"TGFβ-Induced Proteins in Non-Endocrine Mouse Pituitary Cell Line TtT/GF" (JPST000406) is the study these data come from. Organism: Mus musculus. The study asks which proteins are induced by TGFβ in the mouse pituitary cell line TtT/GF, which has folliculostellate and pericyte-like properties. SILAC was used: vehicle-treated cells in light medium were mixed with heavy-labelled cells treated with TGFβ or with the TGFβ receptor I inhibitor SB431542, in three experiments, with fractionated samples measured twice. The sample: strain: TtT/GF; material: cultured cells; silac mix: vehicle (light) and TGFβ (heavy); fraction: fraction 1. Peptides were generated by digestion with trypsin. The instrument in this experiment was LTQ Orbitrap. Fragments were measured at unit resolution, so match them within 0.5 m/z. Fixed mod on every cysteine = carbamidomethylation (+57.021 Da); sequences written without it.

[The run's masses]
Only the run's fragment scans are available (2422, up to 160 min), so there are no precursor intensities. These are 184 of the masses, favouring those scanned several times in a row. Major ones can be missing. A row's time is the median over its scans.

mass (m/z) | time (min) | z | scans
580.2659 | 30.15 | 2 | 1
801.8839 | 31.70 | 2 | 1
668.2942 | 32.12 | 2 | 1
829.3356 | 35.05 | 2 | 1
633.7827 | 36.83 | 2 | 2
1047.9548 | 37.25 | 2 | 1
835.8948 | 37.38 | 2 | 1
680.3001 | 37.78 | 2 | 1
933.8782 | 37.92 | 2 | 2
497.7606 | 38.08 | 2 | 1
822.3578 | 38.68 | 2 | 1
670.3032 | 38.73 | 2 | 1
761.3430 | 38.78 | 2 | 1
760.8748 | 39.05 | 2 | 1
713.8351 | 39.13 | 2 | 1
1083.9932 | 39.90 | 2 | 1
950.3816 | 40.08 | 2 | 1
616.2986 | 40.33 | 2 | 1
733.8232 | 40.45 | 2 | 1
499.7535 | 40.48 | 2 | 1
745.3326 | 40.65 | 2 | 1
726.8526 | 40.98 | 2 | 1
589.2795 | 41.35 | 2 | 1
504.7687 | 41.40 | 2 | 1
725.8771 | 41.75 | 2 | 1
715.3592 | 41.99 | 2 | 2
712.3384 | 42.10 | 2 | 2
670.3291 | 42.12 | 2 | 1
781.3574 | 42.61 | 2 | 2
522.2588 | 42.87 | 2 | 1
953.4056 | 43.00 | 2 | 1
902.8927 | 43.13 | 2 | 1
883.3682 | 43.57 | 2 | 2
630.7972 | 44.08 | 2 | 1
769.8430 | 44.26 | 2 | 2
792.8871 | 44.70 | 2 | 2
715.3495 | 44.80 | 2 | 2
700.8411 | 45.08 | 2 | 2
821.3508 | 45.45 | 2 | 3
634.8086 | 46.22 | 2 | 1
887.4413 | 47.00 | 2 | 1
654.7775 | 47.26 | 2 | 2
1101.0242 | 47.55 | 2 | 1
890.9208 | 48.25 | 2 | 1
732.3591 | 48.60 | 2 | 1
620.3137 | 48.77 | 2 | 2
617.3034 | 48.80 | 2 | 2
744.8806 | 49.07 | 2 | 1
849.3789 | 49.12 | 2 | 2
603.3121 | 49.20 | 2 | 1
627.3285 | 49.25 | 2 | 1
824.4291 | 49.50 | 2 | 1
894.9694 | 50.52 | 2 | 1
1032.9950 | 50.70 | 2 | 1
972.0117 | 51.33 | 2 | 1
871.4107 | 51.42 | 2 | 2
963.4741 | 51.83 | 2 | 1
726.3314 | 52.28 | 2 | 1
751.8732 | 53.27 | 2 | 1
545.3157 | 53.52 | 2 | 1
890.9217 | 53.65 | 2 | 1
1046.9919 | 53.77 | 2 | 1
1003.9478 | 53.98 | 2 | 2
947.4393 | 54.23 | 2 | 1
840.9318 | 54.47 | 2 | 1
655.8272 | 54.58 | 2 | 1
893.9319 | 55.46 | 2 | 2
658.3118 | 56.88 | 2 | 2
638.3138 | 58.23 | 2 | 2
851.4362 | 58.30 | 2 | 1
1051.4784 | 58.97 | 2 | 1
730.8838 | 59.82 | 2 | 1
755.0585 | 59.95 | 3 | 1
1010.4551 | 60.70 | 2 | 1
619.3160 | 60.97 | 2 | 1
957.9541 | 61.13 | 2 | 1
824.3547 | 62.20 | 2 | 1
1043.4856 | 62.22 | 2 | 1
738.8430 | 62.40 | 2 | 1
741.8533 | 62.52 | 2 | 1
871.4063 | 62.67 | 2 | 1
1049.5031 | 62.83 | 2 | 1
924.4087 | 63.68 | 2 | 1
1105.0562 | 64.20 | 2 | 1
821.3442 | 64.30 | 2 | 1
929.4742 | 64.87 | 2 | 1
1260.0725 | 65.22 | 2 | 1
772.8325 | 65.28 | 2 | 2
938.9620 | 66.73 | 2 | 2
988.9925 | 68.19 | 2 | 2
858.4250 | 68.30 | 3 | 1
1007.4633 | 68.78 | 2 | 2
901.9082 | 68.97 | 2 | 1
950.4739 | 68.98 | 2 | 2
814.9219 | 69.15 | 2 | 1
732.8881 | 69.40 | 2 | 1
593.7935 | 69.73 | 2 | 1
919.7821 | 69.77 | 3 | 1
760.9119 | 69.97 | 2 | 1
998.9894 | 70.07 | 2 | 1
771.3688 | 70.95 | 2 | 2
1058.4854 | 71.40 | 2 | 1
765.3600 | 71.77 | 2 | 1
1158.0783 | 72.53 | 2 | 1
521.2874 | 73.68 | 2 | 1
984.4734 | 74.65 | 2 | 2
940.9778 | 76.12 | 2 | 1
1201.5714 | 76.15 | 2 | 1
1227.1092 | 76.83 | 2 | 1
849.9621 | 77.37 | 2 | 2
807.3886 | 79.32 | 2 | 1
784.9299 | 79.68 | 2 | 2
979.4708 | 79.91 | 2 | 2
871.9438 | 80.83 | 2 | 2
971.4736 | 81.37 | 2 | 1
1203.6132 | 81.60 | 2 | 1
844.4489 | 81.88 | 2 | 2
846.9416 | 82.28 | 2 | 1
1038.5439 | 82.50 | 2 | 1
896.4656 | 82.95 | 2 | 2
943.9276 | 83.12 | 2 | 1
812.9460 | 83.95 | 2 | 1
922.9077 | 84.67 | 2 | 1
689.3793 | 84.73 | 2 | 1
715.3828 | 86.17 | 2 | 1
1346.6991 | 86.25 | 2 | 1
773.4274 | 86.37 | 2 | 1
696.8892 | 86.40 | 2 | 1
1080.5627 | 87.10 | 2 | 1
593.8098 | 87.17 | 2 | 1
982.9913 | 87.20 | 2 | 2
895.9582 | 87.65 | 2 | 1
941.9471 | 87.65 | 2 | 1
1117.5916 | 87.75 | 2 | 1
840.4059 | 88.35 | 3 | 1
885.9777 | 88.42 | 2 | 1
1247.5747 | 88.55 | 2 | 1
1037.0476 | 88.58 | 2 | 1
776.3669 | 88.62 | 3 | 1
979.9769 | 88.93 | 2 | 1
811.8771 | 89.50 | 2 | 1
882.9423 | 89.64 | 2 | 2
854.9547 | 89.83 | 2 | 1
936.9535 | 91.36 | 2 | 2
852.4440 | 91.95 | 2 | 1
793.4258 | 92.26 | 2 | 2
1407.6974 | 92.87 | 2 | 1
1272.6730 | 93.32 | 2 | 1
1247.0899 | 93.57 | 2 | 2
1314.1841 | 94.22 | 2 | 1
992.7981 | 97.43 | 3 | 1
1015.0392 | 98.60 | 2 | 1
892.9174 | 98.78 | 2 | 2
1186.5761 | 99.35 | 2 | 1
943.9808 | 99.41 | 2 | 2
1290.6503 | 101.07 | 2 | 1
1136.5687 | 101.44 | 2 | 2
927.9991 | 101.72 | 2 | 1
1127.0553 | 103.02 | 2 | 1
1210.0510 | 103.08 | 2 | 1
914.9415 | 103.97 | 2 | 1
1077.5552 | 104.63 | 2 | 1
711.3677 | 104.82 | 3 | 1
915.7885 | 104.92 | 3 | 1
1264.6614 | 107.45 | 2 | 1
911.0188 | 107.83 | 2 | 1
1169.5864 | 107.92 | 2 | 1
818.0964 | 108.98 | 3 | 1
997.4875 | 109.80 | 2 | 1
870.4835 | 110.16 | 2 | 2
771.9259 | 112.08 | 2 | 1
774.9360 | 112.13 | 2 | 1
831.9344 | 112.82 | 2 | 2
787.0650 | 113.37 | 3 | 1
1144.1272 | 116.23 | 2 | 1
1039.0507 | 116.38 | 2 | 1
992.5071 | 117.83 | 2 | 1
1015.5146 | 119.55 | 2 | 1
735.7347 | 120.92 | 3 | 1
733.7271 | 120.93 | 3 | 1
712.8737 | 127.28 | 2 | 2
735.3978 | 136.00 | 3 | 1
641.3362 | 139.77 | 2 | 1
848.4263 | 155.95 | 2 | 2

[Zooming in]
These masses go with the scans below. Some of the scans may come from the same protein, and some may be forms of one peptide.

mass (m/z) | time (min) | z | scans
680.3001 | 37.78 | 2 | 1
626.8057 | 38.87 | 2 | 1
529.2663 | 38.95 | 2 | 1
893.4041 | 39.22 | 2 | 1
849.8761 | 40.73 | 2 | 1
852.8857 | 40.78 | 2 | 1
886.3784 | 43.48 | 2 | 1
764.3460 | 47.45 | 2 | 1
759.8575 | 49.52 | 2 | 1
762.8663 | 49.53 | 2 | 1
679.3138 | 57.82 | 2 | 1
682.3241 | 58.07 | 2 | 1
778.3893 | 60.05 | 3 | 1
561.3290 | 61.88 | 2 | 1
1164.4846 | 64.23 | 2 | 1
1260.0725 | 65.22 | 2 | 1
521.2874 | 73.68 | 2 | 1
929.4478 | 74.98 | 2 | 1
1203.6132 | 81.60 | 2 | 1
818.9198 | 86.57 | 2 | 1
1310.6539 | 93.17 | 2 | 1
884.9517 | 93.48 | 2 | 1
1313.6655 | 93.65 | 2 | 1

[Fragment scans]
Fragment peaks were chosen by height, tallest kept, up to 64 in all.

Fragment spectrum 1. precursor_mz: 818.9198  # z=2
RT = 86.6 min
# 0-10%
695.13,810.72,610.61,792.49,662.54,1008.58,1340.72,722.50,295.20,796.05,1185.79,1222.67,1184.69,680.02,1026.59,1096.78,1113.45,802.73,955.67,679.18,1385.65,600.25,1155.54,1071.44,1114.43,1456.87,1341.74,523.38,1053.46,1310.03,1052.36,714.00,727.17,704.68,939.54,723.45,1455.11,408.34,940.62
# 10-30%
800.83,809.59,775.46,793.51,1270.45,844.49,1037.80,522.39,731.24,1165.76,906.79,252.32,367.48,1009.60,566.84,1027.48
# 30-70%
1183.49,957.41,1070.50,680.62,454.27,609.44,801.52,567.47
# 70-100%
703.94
Sequence: DDPSGQMLLLLSDAR(+6.02), probability 0.99
Fragment annotation:
- 252.32: y(2)
- 367.48: y(3)
- 454.27: y(4)
- 567.47: y(5)
- 680.62: y(6)
- 793.51: y(7)
- 906.79: y(8)
- 1037.80: y(9)
- 1165.76: y(10)
- 1222.67: y(11)
- 703.94: y(13)^2
- 600.25: b(6)
- 731.24: b(7)
- 844.49: b(8)
- 957.41: b(9)
- 1070.50: b(10)
- 1183.49: b(11)
- 1270.45: b(12)
- 1385.65: b(13)
- 1456.87: b(14)
- 662.54: y(6)-H2O
- 775.46: y(7)-H2O
- 695.13: y(13)-H2O^2
- 939.54: b(9)-H2O
- 1053.46: b(10)-NH3
- 1071.44: b(10) isotope
- 1184.69: b(11) isotope

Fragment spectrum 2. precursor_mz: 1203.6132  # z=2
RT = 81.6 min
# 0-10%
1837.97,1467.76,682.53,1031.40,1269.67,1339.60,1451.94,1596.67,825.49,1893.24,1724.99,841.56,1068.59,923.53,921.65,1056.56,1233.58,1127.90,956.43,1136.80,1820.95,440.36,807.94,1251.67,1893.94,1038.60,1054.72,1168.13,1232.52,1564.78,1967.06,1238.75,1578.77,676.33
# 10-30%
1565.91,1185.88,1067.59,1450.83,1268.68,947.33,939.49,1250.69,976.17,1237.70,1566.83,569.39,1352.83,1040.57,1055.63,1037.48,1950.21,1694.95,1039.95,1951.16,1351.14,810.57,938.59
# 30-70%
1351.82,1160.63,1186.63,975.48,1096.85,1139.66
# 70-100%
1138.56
Sequence: ITLEGPTEDVNVAQEQIEGMVK(+6.02), probability 0.99
Fragment annotation:
- 440.36: y(4)
- 569.39: y(5)
- 682.53: y(6)
- 810.57: y(7)
- 939.49: y(8)
- 1067.59: y(9)
- 1138.56: y(10)
- 1237.70: y(11)
- 1351.82: y(12)
- 676.33: y(12)^2
- 1450.83: y(13)
- 1565.91: y(14)
- 1694.95: y(15)
- 947.33: y(17)^2
- 975.48: y(18)^2
- 1039.95: y(19)^2
- 1096.85: y(20)^2
- 841.56: b(8)
- 956.43: b(9)
- 1055.63: b(10)
- 1268.68: b(12)
- 1339.60: b(13)
- 1467.76: b(14)
- 1724.99: b(16)
- 1837.97: b(17)
- 1967.06: b(18)
- 921.65: y(8)-H2O
- 938.59: b(9)-H2O
- 1037.48: b(10)-H2O
- 1250.69: b(12)-H2O
- 1578.77: b(15)-H2O
- 1820.95: b(17)-NH3
- 1056.56: b(10) isotope
- 1068.59: y(9) isotope
- 1139.66: y(10) isotope
- 1238.75: y(11) isotope
- 1269.67: b(12) isotope
- 1352.83: y(12) isotope
- 1451.94: y(13) isotope
- 1566.83: y(14) isotope

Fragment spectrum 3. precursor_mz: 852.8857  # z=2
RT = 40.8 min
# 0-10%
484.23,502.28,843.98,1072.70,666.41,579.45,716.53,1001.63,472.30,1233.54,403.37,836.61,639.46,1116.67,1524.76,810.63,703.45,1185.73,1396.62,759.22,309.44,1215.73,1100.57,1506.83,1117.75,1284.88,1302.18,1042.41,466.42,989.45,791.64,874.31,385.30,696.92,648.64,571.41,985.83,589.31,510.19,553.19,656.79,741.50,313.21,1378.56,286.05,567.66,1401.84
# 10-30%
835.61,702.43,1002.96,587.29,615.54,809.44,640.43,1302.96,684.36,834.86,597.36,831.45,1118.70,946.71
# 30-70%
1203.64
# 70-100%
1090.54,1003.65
Sequence: SSEVVLSGDDEDYQR(+6.02), probability 0.99
Fragment annotation:
- 309.44: y(2)
- 472.30: y(3)
- 587.29: y(4)
- 716.53: y(5)
- 831.45: y(6)
- 946.71: y(7)
- 1003.65: y(8)
- 1090.54: y(9)
- 1203.64: y(10)
- 1302.96: y(11)
- 1401.84: y(12)
- 809.44: y(14)^2
- 403.37: b(4)
- 502.28: b(5)
- 615.54: b(6)
- 702.43: b(7)
- 989.45: b(10)
- 1118.70: b(11)
- 1233.54: b(12)
- 1396.62: b(13)
- 1524.76: b(14)
- 1185.73: y(10)-H2O
- 385.30: b(4)-H2O
- 484.23: b(5)-H2O
- 597.36: b(6)-H2O
- 684.36: b(7)-H2O
- 741.50: b(8)-H2O
- 1100.57: b(11)-H2O
- 1215.73: b(12)-H2O
- 1378.56: b(13)-H2O
- 1506.83: b(14)-H2O
- 843.98: precursor-H2O^2
- 703.45: b(7) isotope

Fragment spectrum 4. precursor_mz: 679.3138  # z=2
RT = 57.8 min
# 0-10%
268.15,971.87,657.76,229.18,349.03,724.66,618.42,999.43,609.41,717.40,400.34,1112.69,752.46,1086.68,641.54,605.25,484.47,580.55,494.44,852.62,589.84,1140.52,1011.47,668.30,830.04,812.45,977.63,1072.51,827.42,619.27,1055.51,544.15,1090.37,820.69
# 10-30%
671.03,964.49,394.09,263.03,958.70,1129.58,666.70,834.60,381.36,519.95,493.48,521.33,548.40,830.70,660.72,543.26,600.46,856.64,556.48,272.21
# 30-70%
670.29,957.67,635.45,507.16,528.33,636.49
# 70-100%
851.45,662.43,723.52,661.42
Sequence: DFMIQGGDFTAR, probability 0.99
Fragment annotation:
- 609.41: y(5)
- 723.52: y(7)
- 851.45: y(8)
- 964.49: y(9)
- 548.40: y(10)^2
- 263.03: b(2)
- 394.09: b(3)
- 507.16: b(4)
- 635.45: b(5)
- 1011.47: b(9)
- 1112.69: b(10)
- 229.18: y(2)-NH3
- 618.42: b(5)-NH3
- 670.29: precursor-H2O^2
- 724.66: y(7) isotope
- 852.62: y(8) isotope

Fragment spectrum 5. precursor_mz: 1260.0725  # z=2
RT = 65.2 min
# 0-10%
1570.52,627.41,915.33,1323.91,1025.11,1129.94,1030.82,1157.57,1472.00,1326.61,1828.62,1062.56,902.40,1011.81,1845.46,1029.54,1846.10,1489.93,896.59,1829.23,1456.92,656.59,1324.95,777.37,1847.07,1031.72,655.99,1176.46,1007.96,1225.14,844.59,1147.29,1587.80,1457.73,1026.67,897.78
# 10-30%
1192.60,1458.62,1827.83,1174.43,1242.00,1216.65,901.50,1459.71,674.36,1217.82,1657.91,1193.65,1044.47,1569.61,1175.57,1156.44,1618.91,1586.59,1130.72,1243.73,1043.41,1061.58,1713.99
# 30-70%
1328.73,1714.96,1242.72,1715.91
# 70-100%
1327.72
Sequence: MEGGSTEIGAQMPSLEGGLSTSDMK(+6.02), probability 0.99
Fragment annotation:
- 901.50: y(9)
- 1327.72: y(13)
- 1458.62: y(14)
- 1586.59: y(15)
- 1657.91: y(16)
- 1714.96: y(17)
- 1029.54: y(20)^2
- 1129.94: y(23)^2
- 1061.58: b(11)
- 1192.60: b(12)
- 1489.93: b(15)
- 1618.91: b(16)
- 1846.10: b(19)
- 915.33: b(10)-H2O
- 1043.41: b(11)-H2O
- 1044.47: b(11)-NH3
- 1174.43: b(12)-H2O
- 777.37: a(8)
- 674.36: y(6) or b(7)-H2O
- 1827.83: y(18) or b(19)-H2O
- 902.40: y(9) isotope
- 1062.56: b(11) isotope
- 1193.65: b(12) isotope
- 1328.73: y(13) isotope
- 1459.71: y(14) isotope
- 1715.91: y(17) isotope
- 1847.07: b(19) isotope

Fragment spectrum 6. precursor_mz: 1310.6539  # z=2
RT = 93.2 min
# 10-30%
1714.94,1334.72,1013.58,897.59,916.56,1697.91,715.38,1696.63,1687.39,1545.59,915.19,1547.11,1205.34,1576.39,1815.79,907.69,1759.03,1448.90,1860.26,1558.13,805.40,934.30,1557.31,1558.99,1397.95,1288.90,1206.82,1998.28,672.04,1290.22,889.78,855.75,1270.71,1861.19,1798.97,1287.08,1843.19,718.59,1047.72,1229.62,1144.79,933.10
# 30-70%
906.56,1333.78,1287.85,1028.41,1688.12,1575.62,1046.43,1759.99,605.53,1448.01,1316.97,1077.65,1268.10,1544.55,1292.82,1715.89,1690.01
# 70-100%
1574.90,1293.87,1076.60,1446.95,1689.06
Sequence: SQVMDEATALQLQEGLTSIEEVTK, probability 0.99
Fragment annotation:
- 605.53: y(5)
- 718.59: y(6)
- 805.40: y(7)
- 906.56: y(8)
- 1076.60: y(10)
- 1333.78: y(12)
- 1446.95: y(13)
- 1574.90: y(14)
- 1688.12: y(15)
- 1759.03: y(16)
- 1860.26: y(17)
- 1046.43: b(10)
- 1287.85: b(12)
- 1714.94: b(16)
- 1815.79: b(17)
- 1144.79: y(21)-H2O^2
- 916.56: b(9)-NH3
- 1270.71: b(12)-NH3
- 1697.91: b(16)-NH3
- 1798.97: b(17)-NH3
- 907.69: y(8) isotope
- 1077.65: y(10) isotope
- 1288.90: b(12) isotope
- 1334.72: y(12) isotope
- 1448.01: y(13) isotope
- 1715.89: b(16) isotope
- 1861.19: y(17) isotope

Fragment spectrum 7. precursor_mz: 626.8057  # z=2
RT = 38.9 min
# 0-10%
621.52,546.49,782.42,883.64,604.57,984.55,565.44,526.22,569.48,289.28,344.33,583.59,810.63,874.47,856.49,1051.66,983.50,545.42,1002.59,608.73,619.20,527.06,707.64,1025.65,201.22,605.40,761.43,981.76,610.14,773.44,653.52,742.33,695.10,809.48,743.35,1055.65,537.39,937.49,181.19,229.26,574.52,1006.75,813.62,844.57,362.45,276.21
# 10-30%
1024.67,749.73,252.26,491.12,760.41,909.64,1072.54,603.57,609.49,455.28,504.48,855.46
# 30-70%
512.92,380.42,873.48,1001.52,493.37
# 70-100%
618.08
Sequence: DLDCQQLQAR(+6.02), probability 0.99
Fragment annotation:
- 181.19: y(1)
- 252.26: y(2)
- 380.42: y(3)
- 493.37: y(4)
- 621.52: y(5)
- 749.73: y(6)
- 909.64: y(7)
- 455.28: y(7)^2
- 1024.67: y(8)
- 512.92: y(8)^2
- 569.48: y(9)^2
- 229.26: b(2)
- 344.33: b(3)
- 504.48: b(4)
- 760.41: b(6)
- 873.48: b(7)
- 1001.52: b(8)
- 1072.54: b(9)
- 742.33: b(6)-H2O
- 855.46: b(7)-H2O
- 983.50: b(8)-H2O
- 984.55: b(8)-NH3
- 1055.65: b(9)-NH3
- 201.22: a(2)
- 618.08: precursor-H2O^2
- 761.43: b(6) isotope
- 874.47: b(7) isotope
- 1002.59: b(8) isotope
- 1025.65: y(8) isotope

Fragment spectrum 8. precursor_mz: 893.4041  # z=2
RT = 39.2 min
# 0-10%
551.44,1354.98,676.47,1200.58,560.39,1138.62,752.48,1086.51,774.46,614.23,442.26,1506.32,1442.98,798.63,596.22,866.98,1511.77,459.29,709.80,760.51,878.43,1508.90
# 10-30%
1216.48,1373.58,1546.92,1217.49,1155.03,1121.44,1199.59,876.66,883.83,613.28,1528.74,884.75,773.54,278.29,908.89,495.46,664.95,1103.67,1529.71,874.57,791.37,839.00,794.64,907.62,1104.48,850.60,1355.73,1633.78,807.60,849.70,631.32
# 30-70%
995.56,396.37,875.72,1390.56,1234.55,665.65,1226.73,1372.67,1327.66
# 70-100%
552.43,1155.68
Sequence: GDNGDTACSNEIGVGVSK(+6.02), probability 0.99
Fragment annotation:
- 396.37: y(4)
- 495.46: y(5)
- 552.43: y(6)
- 665.65: y(7)
- 794.64: y(8)
- 995.56: y(10)
- 1155.68: y(11)
- 1226.73: y(12)
- 1327.66: y(13)
- 1442.98: y(14)
- 807.60: y(16)^2
- 459.29: b(5)
- 560.39: b(6)
- 631.32: b(7)
- 791.37: b(8)
- 878.43: b(9)
- 1121.44: b(11)
- 1234.55: b(12)
- 1390.56: b(14)
- 1546.92: b(16)
- 1633.78: b(17)
- 1138.62: y(11)-NH3
- 798.63: y(16)-H2O^2
- 442.26: b(5)-NH3
- 613.28: b(7)-H2O
- 1216.48: b(12)-H2O
- 1372.67: b(14)-H2O
- 1528.74: b(16)-H2O

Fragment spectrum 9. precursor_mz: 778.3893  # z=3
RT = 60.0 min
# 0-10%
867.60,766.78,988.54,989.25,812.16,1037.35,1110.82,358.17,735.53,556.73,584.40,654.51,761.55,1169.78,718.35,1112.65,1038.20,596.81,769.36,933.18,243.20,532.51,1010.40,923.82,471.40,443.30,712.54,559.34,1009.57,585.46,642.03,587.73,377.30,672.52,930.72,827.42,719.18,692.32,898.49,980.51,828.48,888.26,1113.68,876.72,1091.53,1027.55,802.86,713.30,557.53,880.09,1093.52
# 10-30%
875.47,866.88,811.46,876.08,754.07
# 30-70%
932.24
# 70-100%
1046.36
Sequence: LEDLLQDAQDEK(+6.02)EQLNEYK(+6.02), probability 0.99
Fragment annotation:
- 532.51: y(8)^2
- 596.81: y(9)^2
- 718.35: y(11)^2
- 754.07: y(12)^2
- 811.46: y(13)^2
- 875.47: y(14)^2
- 932.24: y(15)^2
- 988.54: y(16)^2
- 1046.36: y(17)^2
- 1110.82: y(18)^2
- 243.20: b(2)
- 358.17: b(3)
- 584.40: b(5)
- 866.88: y(14)-NH3^2 or y(14)-H2O^2
- 585.46: b(5) isotope

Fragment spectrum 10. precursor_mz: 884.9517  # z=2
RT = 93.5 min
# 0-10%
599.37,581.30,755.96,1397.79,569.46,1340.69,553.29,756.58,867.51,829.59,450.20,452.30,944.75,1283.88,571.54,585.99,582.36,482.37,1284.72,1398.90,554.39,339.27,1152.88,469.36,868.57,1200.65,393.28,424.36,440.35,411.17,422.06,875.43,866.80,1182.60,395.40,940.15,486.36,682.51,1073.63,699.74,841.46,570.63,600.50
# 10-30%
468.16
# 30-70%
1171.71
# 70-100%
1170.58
Sequence: EELGGLPEDFLSSLEK(+6.02), probability 0.99
Fragment annotation:
- 482.37: y(4)
- 569.46: y(5)
- 829.59: y(7)
- 944.75: y(8)
- 1170.58: y(10)
- 585.99: y(10)^2
- 1283.88: y(11)
- 1340.69: y(12)
- 1397.79: y(13)
- 755.96: y(14)^2
- 599.37: b(6)
- 468.16: b(5)-H2O
- 581.30: b(6)-H2O
- 571.54: a(6)
- 469.36: b(5)-H2O isotope
- 570.63: y(5) isotope
- 582.36: b(6)-H2O isotope
- 600.50: b(6) isotope
- 1171.71: y(10) isotope
- 1284.72: y(11) isotope
- 1398.90: y(13) isotope

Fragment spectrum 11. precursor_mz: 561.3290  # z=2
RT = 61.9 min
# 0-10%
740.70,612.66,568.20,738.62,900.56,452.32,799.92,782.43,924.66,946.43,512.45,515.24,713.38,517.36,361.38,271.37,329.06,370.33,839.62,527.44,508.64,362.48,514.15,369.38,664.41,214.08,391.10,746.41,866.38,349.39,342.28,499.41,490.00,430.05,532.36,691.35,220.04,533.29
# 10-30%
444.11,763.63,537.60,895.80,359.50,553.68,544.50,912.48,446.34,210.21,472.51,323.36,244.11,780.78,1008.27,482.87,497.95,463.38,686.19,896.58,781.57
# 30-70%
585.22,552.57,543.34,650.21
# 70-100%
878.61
Sequence: DQDLITIIGK(+6.02), probability 0.99
Fragment annotation:
- 210.21: y(2)
- 323.36: y(3)
- 537.60: y(5)
- 650.21: y(6)
- 763.63: y(7)
- 878.61: y(8)
- 244.11: b(2)
- 585.22: b(5)
- 686.19: b(6)
- 912.48: b(8)
- 342.28: b(3)-NH3
- 568.20: b(5)-NH3
- 444.11: a(4)
- 552.57: precursor-H2O^2

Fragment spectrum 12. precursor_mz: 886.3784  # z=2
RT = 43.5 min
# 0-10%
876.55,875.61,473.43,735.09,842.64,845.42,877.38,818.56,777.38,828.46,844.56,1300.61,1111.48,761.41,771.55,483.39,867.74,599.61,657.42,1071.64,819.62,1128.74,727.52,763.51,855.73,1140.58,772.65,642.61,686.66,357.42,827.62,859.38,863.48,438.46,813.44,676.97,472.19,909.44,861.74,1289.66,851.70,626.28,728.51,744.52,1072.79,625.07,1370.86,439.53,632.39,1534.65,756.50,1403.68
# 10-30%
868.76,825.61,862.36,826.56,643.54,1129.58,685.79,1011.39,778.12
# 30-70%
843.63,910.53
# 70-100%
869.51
Sequence: DINECETPGICMNGR(+6.02), probability 0.99
Fragment annotation:
- 483.39: y(4)
- 643.54: y(5)
- 910.53: y(8)
- 1011.39: y(9)
- 1140.58: y(10)
- 1300.61: y(11)
- 761.41: b(6)
- 862.36: b(7)
- 1129.58: b(10)
- 1534.65: b(13)
- 763.51: y(13)-H2O^2
- 845.42: b(7)-NH3
- 1111.48: b(10)-H2O
- 863.48: b(7) isotope

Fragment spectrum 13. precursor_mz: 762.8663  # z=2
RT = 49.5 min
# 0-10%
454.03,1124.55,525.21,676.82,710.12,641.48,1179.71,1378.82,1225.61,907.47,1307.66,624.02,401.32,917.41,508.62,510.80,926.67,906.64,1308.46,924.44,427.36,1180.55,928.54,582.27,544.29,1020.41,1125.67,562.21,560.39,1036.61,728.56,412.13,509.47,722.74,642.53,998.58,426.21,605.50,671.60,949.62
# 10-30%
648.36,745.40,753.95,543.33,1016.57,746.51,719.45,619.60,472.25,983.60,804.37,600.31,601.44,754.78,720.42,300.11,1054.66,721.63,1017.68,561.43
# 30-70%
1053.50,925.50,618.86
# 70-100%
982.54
Sequence: GDLDAAGPNLEGDFK(+6.02), probability 0.99
Fragment annotation:
- 300.11: y(2)
- 925.50: y(8)
- 982.54: y(9)
- 1124.55: y(11)
- 676.82: y(13)^2
- 401.32: b(4)
- 543.33: b(6)
- 600.31: b(7)
- 924.44: b(10)
- 1225.61: b(13)
- 525.21: b(6)-H2O
- 582.27: b(7)-H2O
- 472.25: b(5) or y(4)
- 1053.50: y(10) or b(11)
- 753.95: precursor-H2O^2
- 544.29: b(6) isotope
- 926.67: y(8) isotope
- 983.60: y(9) isotope
- 1125.67: y(11) isotope

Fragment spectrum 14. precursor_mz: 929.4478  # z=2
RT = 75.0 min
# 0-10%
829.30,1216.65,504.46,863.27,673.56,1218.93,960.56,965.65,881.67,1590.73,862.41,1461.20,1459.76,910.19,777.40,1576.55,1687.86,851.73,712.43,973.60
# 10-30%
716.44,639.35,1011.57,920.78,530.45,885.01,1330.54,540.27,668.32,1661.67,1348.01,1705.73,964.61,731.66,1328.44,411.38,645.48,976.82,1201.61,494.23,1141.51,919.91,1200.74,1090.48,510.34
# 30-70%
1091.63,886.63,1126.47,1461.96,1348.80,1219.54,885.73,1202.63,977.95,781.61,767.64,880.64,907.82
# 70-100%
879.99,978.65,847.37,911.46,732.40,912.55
Sequence: VPAELEQIMDSDTFEK(+6.02), probability 0.99
Fragment annotation:
- 530.45: y(4)
- 645.48: y(5)
- 732.40: y(6)
- 847.37: y(7)
- 978.65: y(8)
- 1091.63: y(9)
- 1219.54: y(10)
- 1348.80: y(11)
- 1461.96: y(12)
- 731.66: y(12)^2
- 1590.73: y(13)
- 1661.67: y(14)
- 879.99: y(15)^2
- 510.34: b(5)
- 639.35: b(6)
- 767.64: b(7)
- 880.64: b(8)
- 1011.57: b(9)
- 1126.47: b(10)
- 1705.73: b(15)
- 411.38: y(3)-H2O
- 960.56: y(8)-H2O
- 1201.61: y(10)-H2O
- 862.41: b(8)-H2O
- 1687.86: b(15)-H2O
- 920.78: precursor-H2O^2
- 881.67: b(8) isotope

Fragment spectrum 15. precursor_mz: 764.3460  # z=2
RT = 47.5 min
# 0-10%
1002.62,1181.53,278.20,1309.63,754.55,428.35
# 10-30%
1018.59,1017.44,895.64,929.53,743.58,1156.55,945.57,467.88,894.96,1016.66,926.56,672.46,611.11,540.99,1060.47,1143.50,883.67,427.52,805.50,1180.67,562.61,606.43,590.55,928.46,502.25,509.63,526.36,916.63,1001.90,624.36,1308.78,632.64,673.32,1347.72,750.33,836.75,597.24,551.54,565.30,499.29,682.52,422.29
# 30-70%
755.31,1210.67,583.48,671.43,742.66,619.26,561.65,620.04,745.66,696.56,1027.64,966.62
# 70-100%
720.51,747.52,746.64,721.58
Sequence: WMDEAQALDTADR(+6.02), probability 0.99
Fragment annotation:
- 583.48: y(5)
- 696.56: y(6)
- 895.64: y(8)
- 966.62: y(9)
- 1210.67: y(11)
- 671.43: y(12)^2
- 945.57: b(8)
- 1060.47: b(9)
- 1347.72: b(12)
- 928.46: b(8)-NH3
- 755.31: precursor-H2O^2

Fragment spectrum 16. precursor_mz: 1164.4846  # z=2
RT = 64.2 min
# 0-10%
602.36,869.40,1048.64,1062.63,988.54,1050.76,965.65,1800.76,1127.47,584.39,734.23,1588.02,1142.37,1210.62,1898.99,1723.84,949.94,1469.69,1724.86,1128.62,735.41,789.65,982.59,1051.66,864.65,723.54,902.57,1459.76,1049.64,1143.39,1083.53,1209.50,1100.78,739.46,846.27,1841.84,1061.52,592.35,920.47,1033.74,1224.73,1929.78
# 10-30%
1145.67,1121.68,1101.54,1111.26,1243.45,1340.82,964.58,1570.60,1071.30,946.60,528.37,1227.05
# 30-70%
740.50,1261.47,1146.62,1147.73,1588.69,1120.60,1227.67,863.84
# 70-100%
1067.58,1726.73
Sequence: GEGWGDPCELCPTEPDEAFR(+6.02), probability 0.99
Fragment annotation:
- 528.37: y(4)
- 740.50: y(6)
- 869.40: y(7)
- 1067.58: y(9)
- 1227.67: y(10)
- 1340.82: y(11)
- 1469.69: y(12)
- 1726.73: y(14)
- 863.84: y(14)^2
- 1841.84: y(15)
- 1898.99: y(16)
- 949.94: y(16)^2
- 1071.30: y(18)^2
- 602.36: b(6)
- 988.54: b(9)
- 1101.54: b(10)
- 1261.47: b(11)
- 1459.76: b(13)
- 1588.69: b(14)
- 1800.76: b(16)
- 1929.78: b(17)
- 723.54: y(6)-NH3
- 1209.50: y(10)-H2O
- 1210.62: y(10)-NH3
- 1062.63: y(18)-H2O^2
- 584.39: b(6)-H2O
- 1083.53: b(10)-H2O
- 1243.45: b(11)-H2O
- 1570.60: b(14)-H2O

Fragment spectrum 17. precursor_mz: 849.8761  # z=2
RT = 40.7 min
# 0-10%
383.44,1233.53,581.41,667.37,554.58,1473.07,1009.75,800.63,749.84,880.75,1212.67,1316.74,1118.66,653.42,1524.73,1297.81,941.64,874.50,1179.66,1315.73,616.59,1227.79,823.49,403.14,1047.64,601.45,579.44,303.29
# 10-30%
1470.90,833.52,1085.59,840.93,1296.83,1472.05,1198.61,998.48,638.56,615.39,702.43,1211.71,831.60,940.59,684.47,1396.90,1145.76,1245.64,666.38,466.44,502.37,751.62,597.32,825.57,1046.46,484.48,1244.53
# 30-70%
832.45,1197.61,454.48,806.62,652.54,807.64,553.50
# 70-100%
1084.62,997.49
Against scan 3, the neutral mass is about 6.02 Da lighter. Shared peaks include that scan's b(4), b(5), b(6), b(7), b(11), b(12) and b(13). Shifted by that mass: that scan's y(2) to 303.29, y(3) to 466.44, y(4) to 581.41, y(6) to 825.57, y(7) to 940.59.
Sequence: SSEVVLSGDDEDYQR, probability 0.99
Fragment annotation:
- 303.29: y(2)
- 466.44: y(3)
- 581.41: y(4)
- 825.57: y(6)
- 940.59: y(7)
- 997.49: y(8)
- 1084.62: y(9)
- 1197.61: y(10)
- 1296.83: y(11)
- 806.62: y(14)^2
- 403.14: b(4)
- 502.37: b(5)
- 615.39: b(6)
- 702.43: b(7)
- 874.50: b(9)
- 1118.66: b(11)
- 1233.53: b(12)
- 1396.90: b(13)
- 1179.66: y(10)-H2O
- 484.48: b(5)-H2O
- 597.32: b(6)-H2O
- 684.47: b(7)-H2O
- 840.93: precursor-H2O^2
- 941.64: y(7) isotope
- 998.48: y(8) isotope
- 1085.59: y(9) isotope
- 1198.61: y(10) isotope
- 1297.81: y(11) isotope

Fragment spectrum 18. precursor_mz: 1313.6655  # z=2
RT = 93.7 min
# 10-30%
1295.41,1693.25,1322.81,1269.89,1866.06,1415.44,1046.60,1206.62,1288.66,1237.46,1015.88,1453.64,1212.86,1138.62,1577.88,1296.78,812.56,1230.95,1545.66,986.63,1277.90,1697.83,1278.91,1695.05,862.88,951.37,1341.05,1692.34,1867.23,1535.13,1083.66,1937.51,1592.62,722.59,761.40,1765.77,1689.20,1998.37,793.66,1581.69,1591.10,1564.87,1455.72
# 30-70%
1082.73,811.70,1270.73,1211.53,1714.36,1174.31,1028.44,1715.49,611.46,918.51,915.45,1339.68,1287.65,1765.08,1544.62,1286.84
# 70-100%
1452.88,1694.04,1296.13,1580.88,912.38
Compared with scan 6, the neutral mass is about 6.02 Da heavier. The peaks in common include scan 6's b(10) and b(12). Shifted by that mass: that scan's y(5) to 611.46, y(7) to 811.70, y(8) to 912.38, y(10) to 1082.73, y(12) to 1339.68.
Sequence: SQVMDEATALQLQEGLTSIEEVTK(+6.02), probability 0.99
Fragment annotation:
- 611.46: y(5)
- 811.70: y(7)
- 912.38: y(8)
- 1082.73: y(10)
- 1211.53: y(11)
- 1339.68: y(12)
- 1452.88: y(13)
- 1580.88: y(14)
- 1694.04: y(15)
- 1765.08: y(16)
- 1866.06: y(17)
- 761.40: b(7)
- 1046.60: b(10)
- 1174.31: b(11)
- 1287.65: b(12)
- 1544.62: b(14)
- 1322.81: y(12)-NH3
- 915.45: b(9)-H2O
- 1028.44: b(10)-H2O
- 1697.83: b(16)-NH3
- 812.56: y(7) isotope
- 1083.66: y(10) isotope
- 1288.66: b(12) isotope
- 1545.66: b(14) isotope
- 1581.69: y(14) isotope
- 1695.05: y(15) isotope
- 1867.23: y(17) isotope

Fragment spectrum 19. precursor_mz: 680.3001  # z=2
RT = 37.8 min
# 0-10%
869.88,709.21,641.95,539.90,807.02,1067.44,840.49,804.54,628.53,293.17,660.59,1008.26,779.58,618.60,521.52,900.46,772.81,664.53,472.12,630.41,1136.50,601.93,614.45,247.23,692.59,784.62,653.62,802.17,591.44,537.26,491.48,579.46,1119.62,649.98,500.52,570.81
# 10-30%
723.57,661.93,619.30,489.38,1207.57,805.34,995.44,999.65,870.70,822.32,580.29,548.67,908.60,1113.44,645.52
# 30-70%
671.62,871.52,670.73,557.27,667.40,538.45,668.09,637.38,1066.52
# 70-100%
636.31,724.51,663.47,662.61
Sequence: DMNQFGEGEQAK(+6.02), probability 0.99
Fragment annotation:
- 538.45: y(5)
- 667.40: y(6)
- 724.51: y(7)
- 871.52: y(8)
- 999.65: y(9)
- 500.52: y(9)^2
- 1113.44: y(10)
- 557.27: y(10)^2
- 247.23: b(2)
- 489.38: b(4)
- 636.31: b(5)
- 822.32: b(7)
- 1136.50: b(10)
- 1207.57: b(11)
- 472.12: b(4)-NH3
- 619.30: b(5)-NH3
- 804.54: b(7)-H2O
- 805.34: b(7)-NH3
- 1119.62: b(10)-NH3
- 671.62: precursor-H2O^2
- 637.38: b(5) isotope

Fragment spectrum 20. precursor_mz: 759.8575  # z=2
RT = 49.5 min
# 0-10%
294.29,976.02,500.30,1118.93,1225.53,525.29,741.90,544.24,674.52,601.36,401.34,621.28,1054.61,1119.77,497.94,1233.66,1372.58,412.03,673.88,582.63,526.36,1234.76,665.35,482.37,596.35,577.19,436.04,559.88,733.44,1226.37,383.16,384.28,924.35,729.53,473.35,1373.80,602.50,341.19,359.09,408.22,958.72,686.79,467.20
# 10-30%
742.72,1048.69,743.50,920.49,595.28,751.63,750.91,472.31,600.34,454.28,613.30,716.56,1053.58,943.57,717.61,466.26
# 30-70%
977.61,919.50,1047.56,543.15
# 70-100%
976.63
Against scan 13, this peptide measures about 6.02 Da lighter. The peaks in common include that scan's b(4), b(6), b(7) and b(13). Shifted by that mass, divided by the ion's charge: that scan's y(2) to 294.29, y(8) to 919.50, y(9) to 976.63, y(13)^2 to 673.88.
Sequence: GDLDAAGPNLEGDFK, probability 0.99
Fragment annotation:
- 294.29: y(2)
- 466.26: y(4)
- 595.28: y(5)
- 919.50: y(8)
- 976.63: y(9)
- 1047.56: y(10)
- 559.88: y(11)^2
- 1233.66: y(12)
- 673.88: y(13)^2
- 401.34: b(4)
- 472.31: b(5)
- 543.15: b(6)
- 600.34: b(7)
- 1053.58: b(11)
- 1225.53: b(13)
- 1372.58: b(14)
- 383.16: b(4)-H2O
- 454.28: b(5)-H2O
- 525.29: b(6)-H2O
- 750.91: precursor-H2O^2
- 467.20: y(4) isotope
- 473.35: b(5) isotope
- 544.24: b(6) isotope
- 596.35: y(5) isotope
- 601.36: b(7) isotope
- 920.49: y(8) isotope
- 977.61: y(9) isotope
- 1048.69: y(10) isotope
- 1054.61: b(11) isotope
- 1226.37: b(13) isotope
- 1234.76: y(12) isotope

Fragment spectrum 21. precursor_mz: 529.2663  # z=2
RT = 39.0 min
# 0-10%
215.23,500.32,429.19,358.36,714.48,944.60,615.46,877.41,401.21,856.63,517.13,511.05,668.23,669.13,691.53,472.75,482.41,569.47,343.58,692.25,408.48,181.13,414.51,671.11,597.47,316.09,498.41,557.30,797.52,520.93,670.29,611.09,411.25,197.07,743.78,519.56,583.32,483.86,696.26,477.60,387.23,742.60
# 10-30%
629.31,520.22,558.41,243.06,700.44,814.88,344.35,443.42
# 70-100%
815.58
Sequence: LEDAADVYR(+6.02), probability 0.99
Fragment annotation:
- 344.35: y(2)
- 443.42: y(3)
- 558.41: y(4)
- 629.31: y(5)
- 700.44: y(6)
- 815.58: y(7)
- 944.60: y(8)
- 472.75: y(8)^2
- 243.06: b(2)
- 358.36: b(3)
- 429.19: b(4)
- 500.32: b(5)
- 615.46: b(6)
- 714.48: b(7)
- 877.41: b(8)
- 482.41: b(5)-H2O
- 215.23: a(2)
- 520.22: precursor-H2O^2

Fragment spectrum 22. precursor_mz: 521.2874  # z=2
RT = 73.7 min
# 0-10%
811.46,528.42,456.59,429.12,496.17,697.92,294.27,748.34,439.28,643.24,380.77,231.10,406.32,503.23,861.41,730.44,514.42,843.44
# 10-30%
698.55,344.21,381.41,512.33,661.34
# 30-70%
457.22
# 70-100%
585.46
Sequence: DDLLGFSLR(+6.02), probability 0.99
Fragment annotation:
- 294.27: y(2)
- 381.41: y(3)
- 528.42: y(4)
- 585.46: y(5)
- 698.55: y(6)
- 811.46: y(7)
- 406.32: y(7)^2
- 231.10: b(2)
- 344.21: b(3)
- 457.22: b(4)
- 514.42: b(5)
- 661.34: b(6)
- 748.34: b(7)
- 861.41: b(8)
- 439.28: b(4)-H2O
- 496.17: b(5)-H2O
- 643.24: b(6)-H2O
- 730.44: b(7)-H2O
- 843.44: b(8)-H2O
- 512.33: precursor-H2O^2

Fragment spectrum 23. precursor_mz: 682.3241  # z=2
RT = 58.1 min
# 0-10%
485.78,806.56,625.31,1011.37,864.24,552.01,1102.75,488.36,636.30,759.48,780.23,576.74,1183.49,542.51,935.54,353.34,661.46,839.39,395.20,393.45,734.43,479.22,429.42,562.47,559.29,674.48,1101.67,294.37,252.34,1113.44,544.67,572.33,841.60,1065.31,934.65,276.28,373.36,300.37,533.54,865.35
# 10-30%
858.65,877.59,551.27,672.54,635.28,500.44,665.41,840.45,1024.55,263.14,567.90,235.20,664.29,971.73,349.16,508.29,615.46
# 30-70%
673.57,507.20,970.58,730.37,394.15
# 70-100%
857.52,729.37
Relative to scan 4, this peptide measures about 6.02 Da heavier. The peaks in common include that scan's b(2), b(3), b(4), b(5) and b(9). Moved by the same mass, divided by the ion's charge: that scan's y(5) to 615.46, y(7) to 729.37, y(8) to 857.52, y(9) to 970.58, y(10)^2 to 551.27.
Sequence: DFMIQGGDFTAR(+6.02), probability 0.99
Fragment annotation:
- 252.34: y(2)
- 353.34: y(3)
- 500.44: y(4)
- 615.46: y(5)
- 672.54: y(6)
- 729.37: y(7)
- 857.52: y(8)
- 429.42: y(8)^2
- 970.58: y(9)
- 485.78: y(9)^2
- 1101.67: y(10)
- 551.27: y(10)^2
- 625.31: y(11)^2
- 263.14: b(2)
- 394.15: b(3)
- 507.20: b(4)
- 635.28: b(5)
- 864.24: b(8)
- 1011.37: b(9)
- 1183.49: b(11)
- 839.39: y(8)-H2O
- 840.45: y(8)-NH3
- 479.22: a(4)
- 664.29: a(6)
- 235.20: a(2) or y(2)-NH3
- 673.57: precursor-H2O^2
- 395.20: b(3) isotope
- 508.29: b(4) isotope
- 636.30: b(5) isotope
- 730.37: y(7) isotope
- 841.60: y(8)-NH3 isotope
- 858.65: y(8) isotope
- 865.35: b(8) isotope
- 971.73: y(9) isotope

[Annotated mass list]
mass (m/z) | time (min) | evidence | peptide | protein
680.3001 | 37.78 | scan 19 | DMNQFGEGEQAK(+6.02) | Hdlbp
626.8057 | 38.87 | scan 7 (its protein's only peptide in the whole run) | DLDCQQLQAR(+6.02) | Eea1 (rests on one peptide)
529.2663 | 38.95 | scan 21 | LEDAADVYR(+6.02) | Naa15
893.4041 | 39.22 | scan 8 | GDNGDTACSNEIGVGVSK(+6.02) | Fbn1
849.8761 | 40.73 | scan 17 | SSEVVLSGDDEDYQR | Ahnak
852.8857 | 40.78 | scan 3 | SSEVVLSGDDEDYQR(+6.02) | Ahnak
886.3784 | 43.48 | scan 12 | DINECETPGICMNGR(+6.02) | Fbn1
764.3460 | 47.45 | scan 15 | WMDEAQALDTADR(+6.02) | Naa15
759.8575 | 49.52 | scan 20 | GDLDAAGPNLEGDFK | Ahnak
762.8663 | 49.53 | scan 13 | GDLDAAGPNLEGDFK(+6.02) | Ahnak
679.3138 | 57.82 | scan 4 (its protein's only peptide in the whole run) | DFMIQGGDFTAR | Ppic (rests on one peptide)
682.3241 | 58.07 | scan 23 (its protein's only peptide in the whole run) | DFMIQGGDFTAR(+6.02) | Ppic (rests on one peptide)
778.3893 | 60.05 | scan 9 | LEDLLQDAQDEK(+6.02)EQLNEYK(+6.02) | Plec
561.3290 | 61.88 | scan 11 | DQDLITIIGK(+6.02) | Hdlbp
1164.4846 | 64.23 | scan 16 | GEGWGDPCELCPTEPDEAFR(+6.02) | Fbn1
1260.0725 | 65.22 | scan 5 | MEGGSTEIGAQMPSLEGGLSTSDMK(+6.02) | Ahnak
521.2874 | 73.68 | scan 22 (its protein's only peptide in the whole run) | DDLLGFSLR(+6.02) | Psat1 (rests on one peptide)
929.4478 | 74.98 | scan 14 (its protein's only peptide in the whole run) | VPAELEQIMDSDTFEK(+6.02) | Zmpste24 (rests on one peptide)
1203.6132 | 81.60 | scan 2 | ITLEGPTEDVNVAQEQIEGMVK(+6.02) | Hdlbp
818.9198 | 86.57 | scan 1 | DDPSGQMLLLLSDAR(+6.02) | Plec
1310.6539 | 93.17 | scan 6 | SQVMDEATALQLQEGLTSIEEVTK | Plec
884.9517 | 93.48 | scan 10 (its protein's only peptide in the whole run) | EELGGLPEDFLSSLEK(+6.02) | Thop1 (rests on one peptide)
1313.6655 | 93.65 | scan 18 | SQVMDEATALQLQEGLTSIEEVTK(+6.02) | Plec

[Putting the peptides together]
- Scans 1, 6, 9 and 18: 3 peptides of Plectin (Plec, Q9QXS1). These scans cover residues 905-923, 4011-4025 and 4044-4067 of its 4691 residues.
- Scans 2, 11 and 19: 3 peptides of Vigilin (Hdlbp, Q8VDJ3). These scans cover residues 91-102, 408-429 and 770-779 of its 1268 residues.
- Scans 3, 5, 13, 17 and 20: 3 peptides of AHNAK nucleoprotein (Ahnak, E9Q616). These scans cover residues 110-124, 3159-3173 and 5028-5052 of its 5656 residues.
- Scans 8, 12 and 16: 3 peptides of Fibrillin-1 (Fbn1, Q61554). These scans cover residues 615-629, 1544-1561 and 2091-2110 of its 2873 residues.
- Scans 15 and 21: 2 peptides of N-alpha-acetyltransferase 15, NatA auxiliary subunit (Naa15, Q80UM3). These scans cover residues 240-248 and 430-442 of its 865 residues.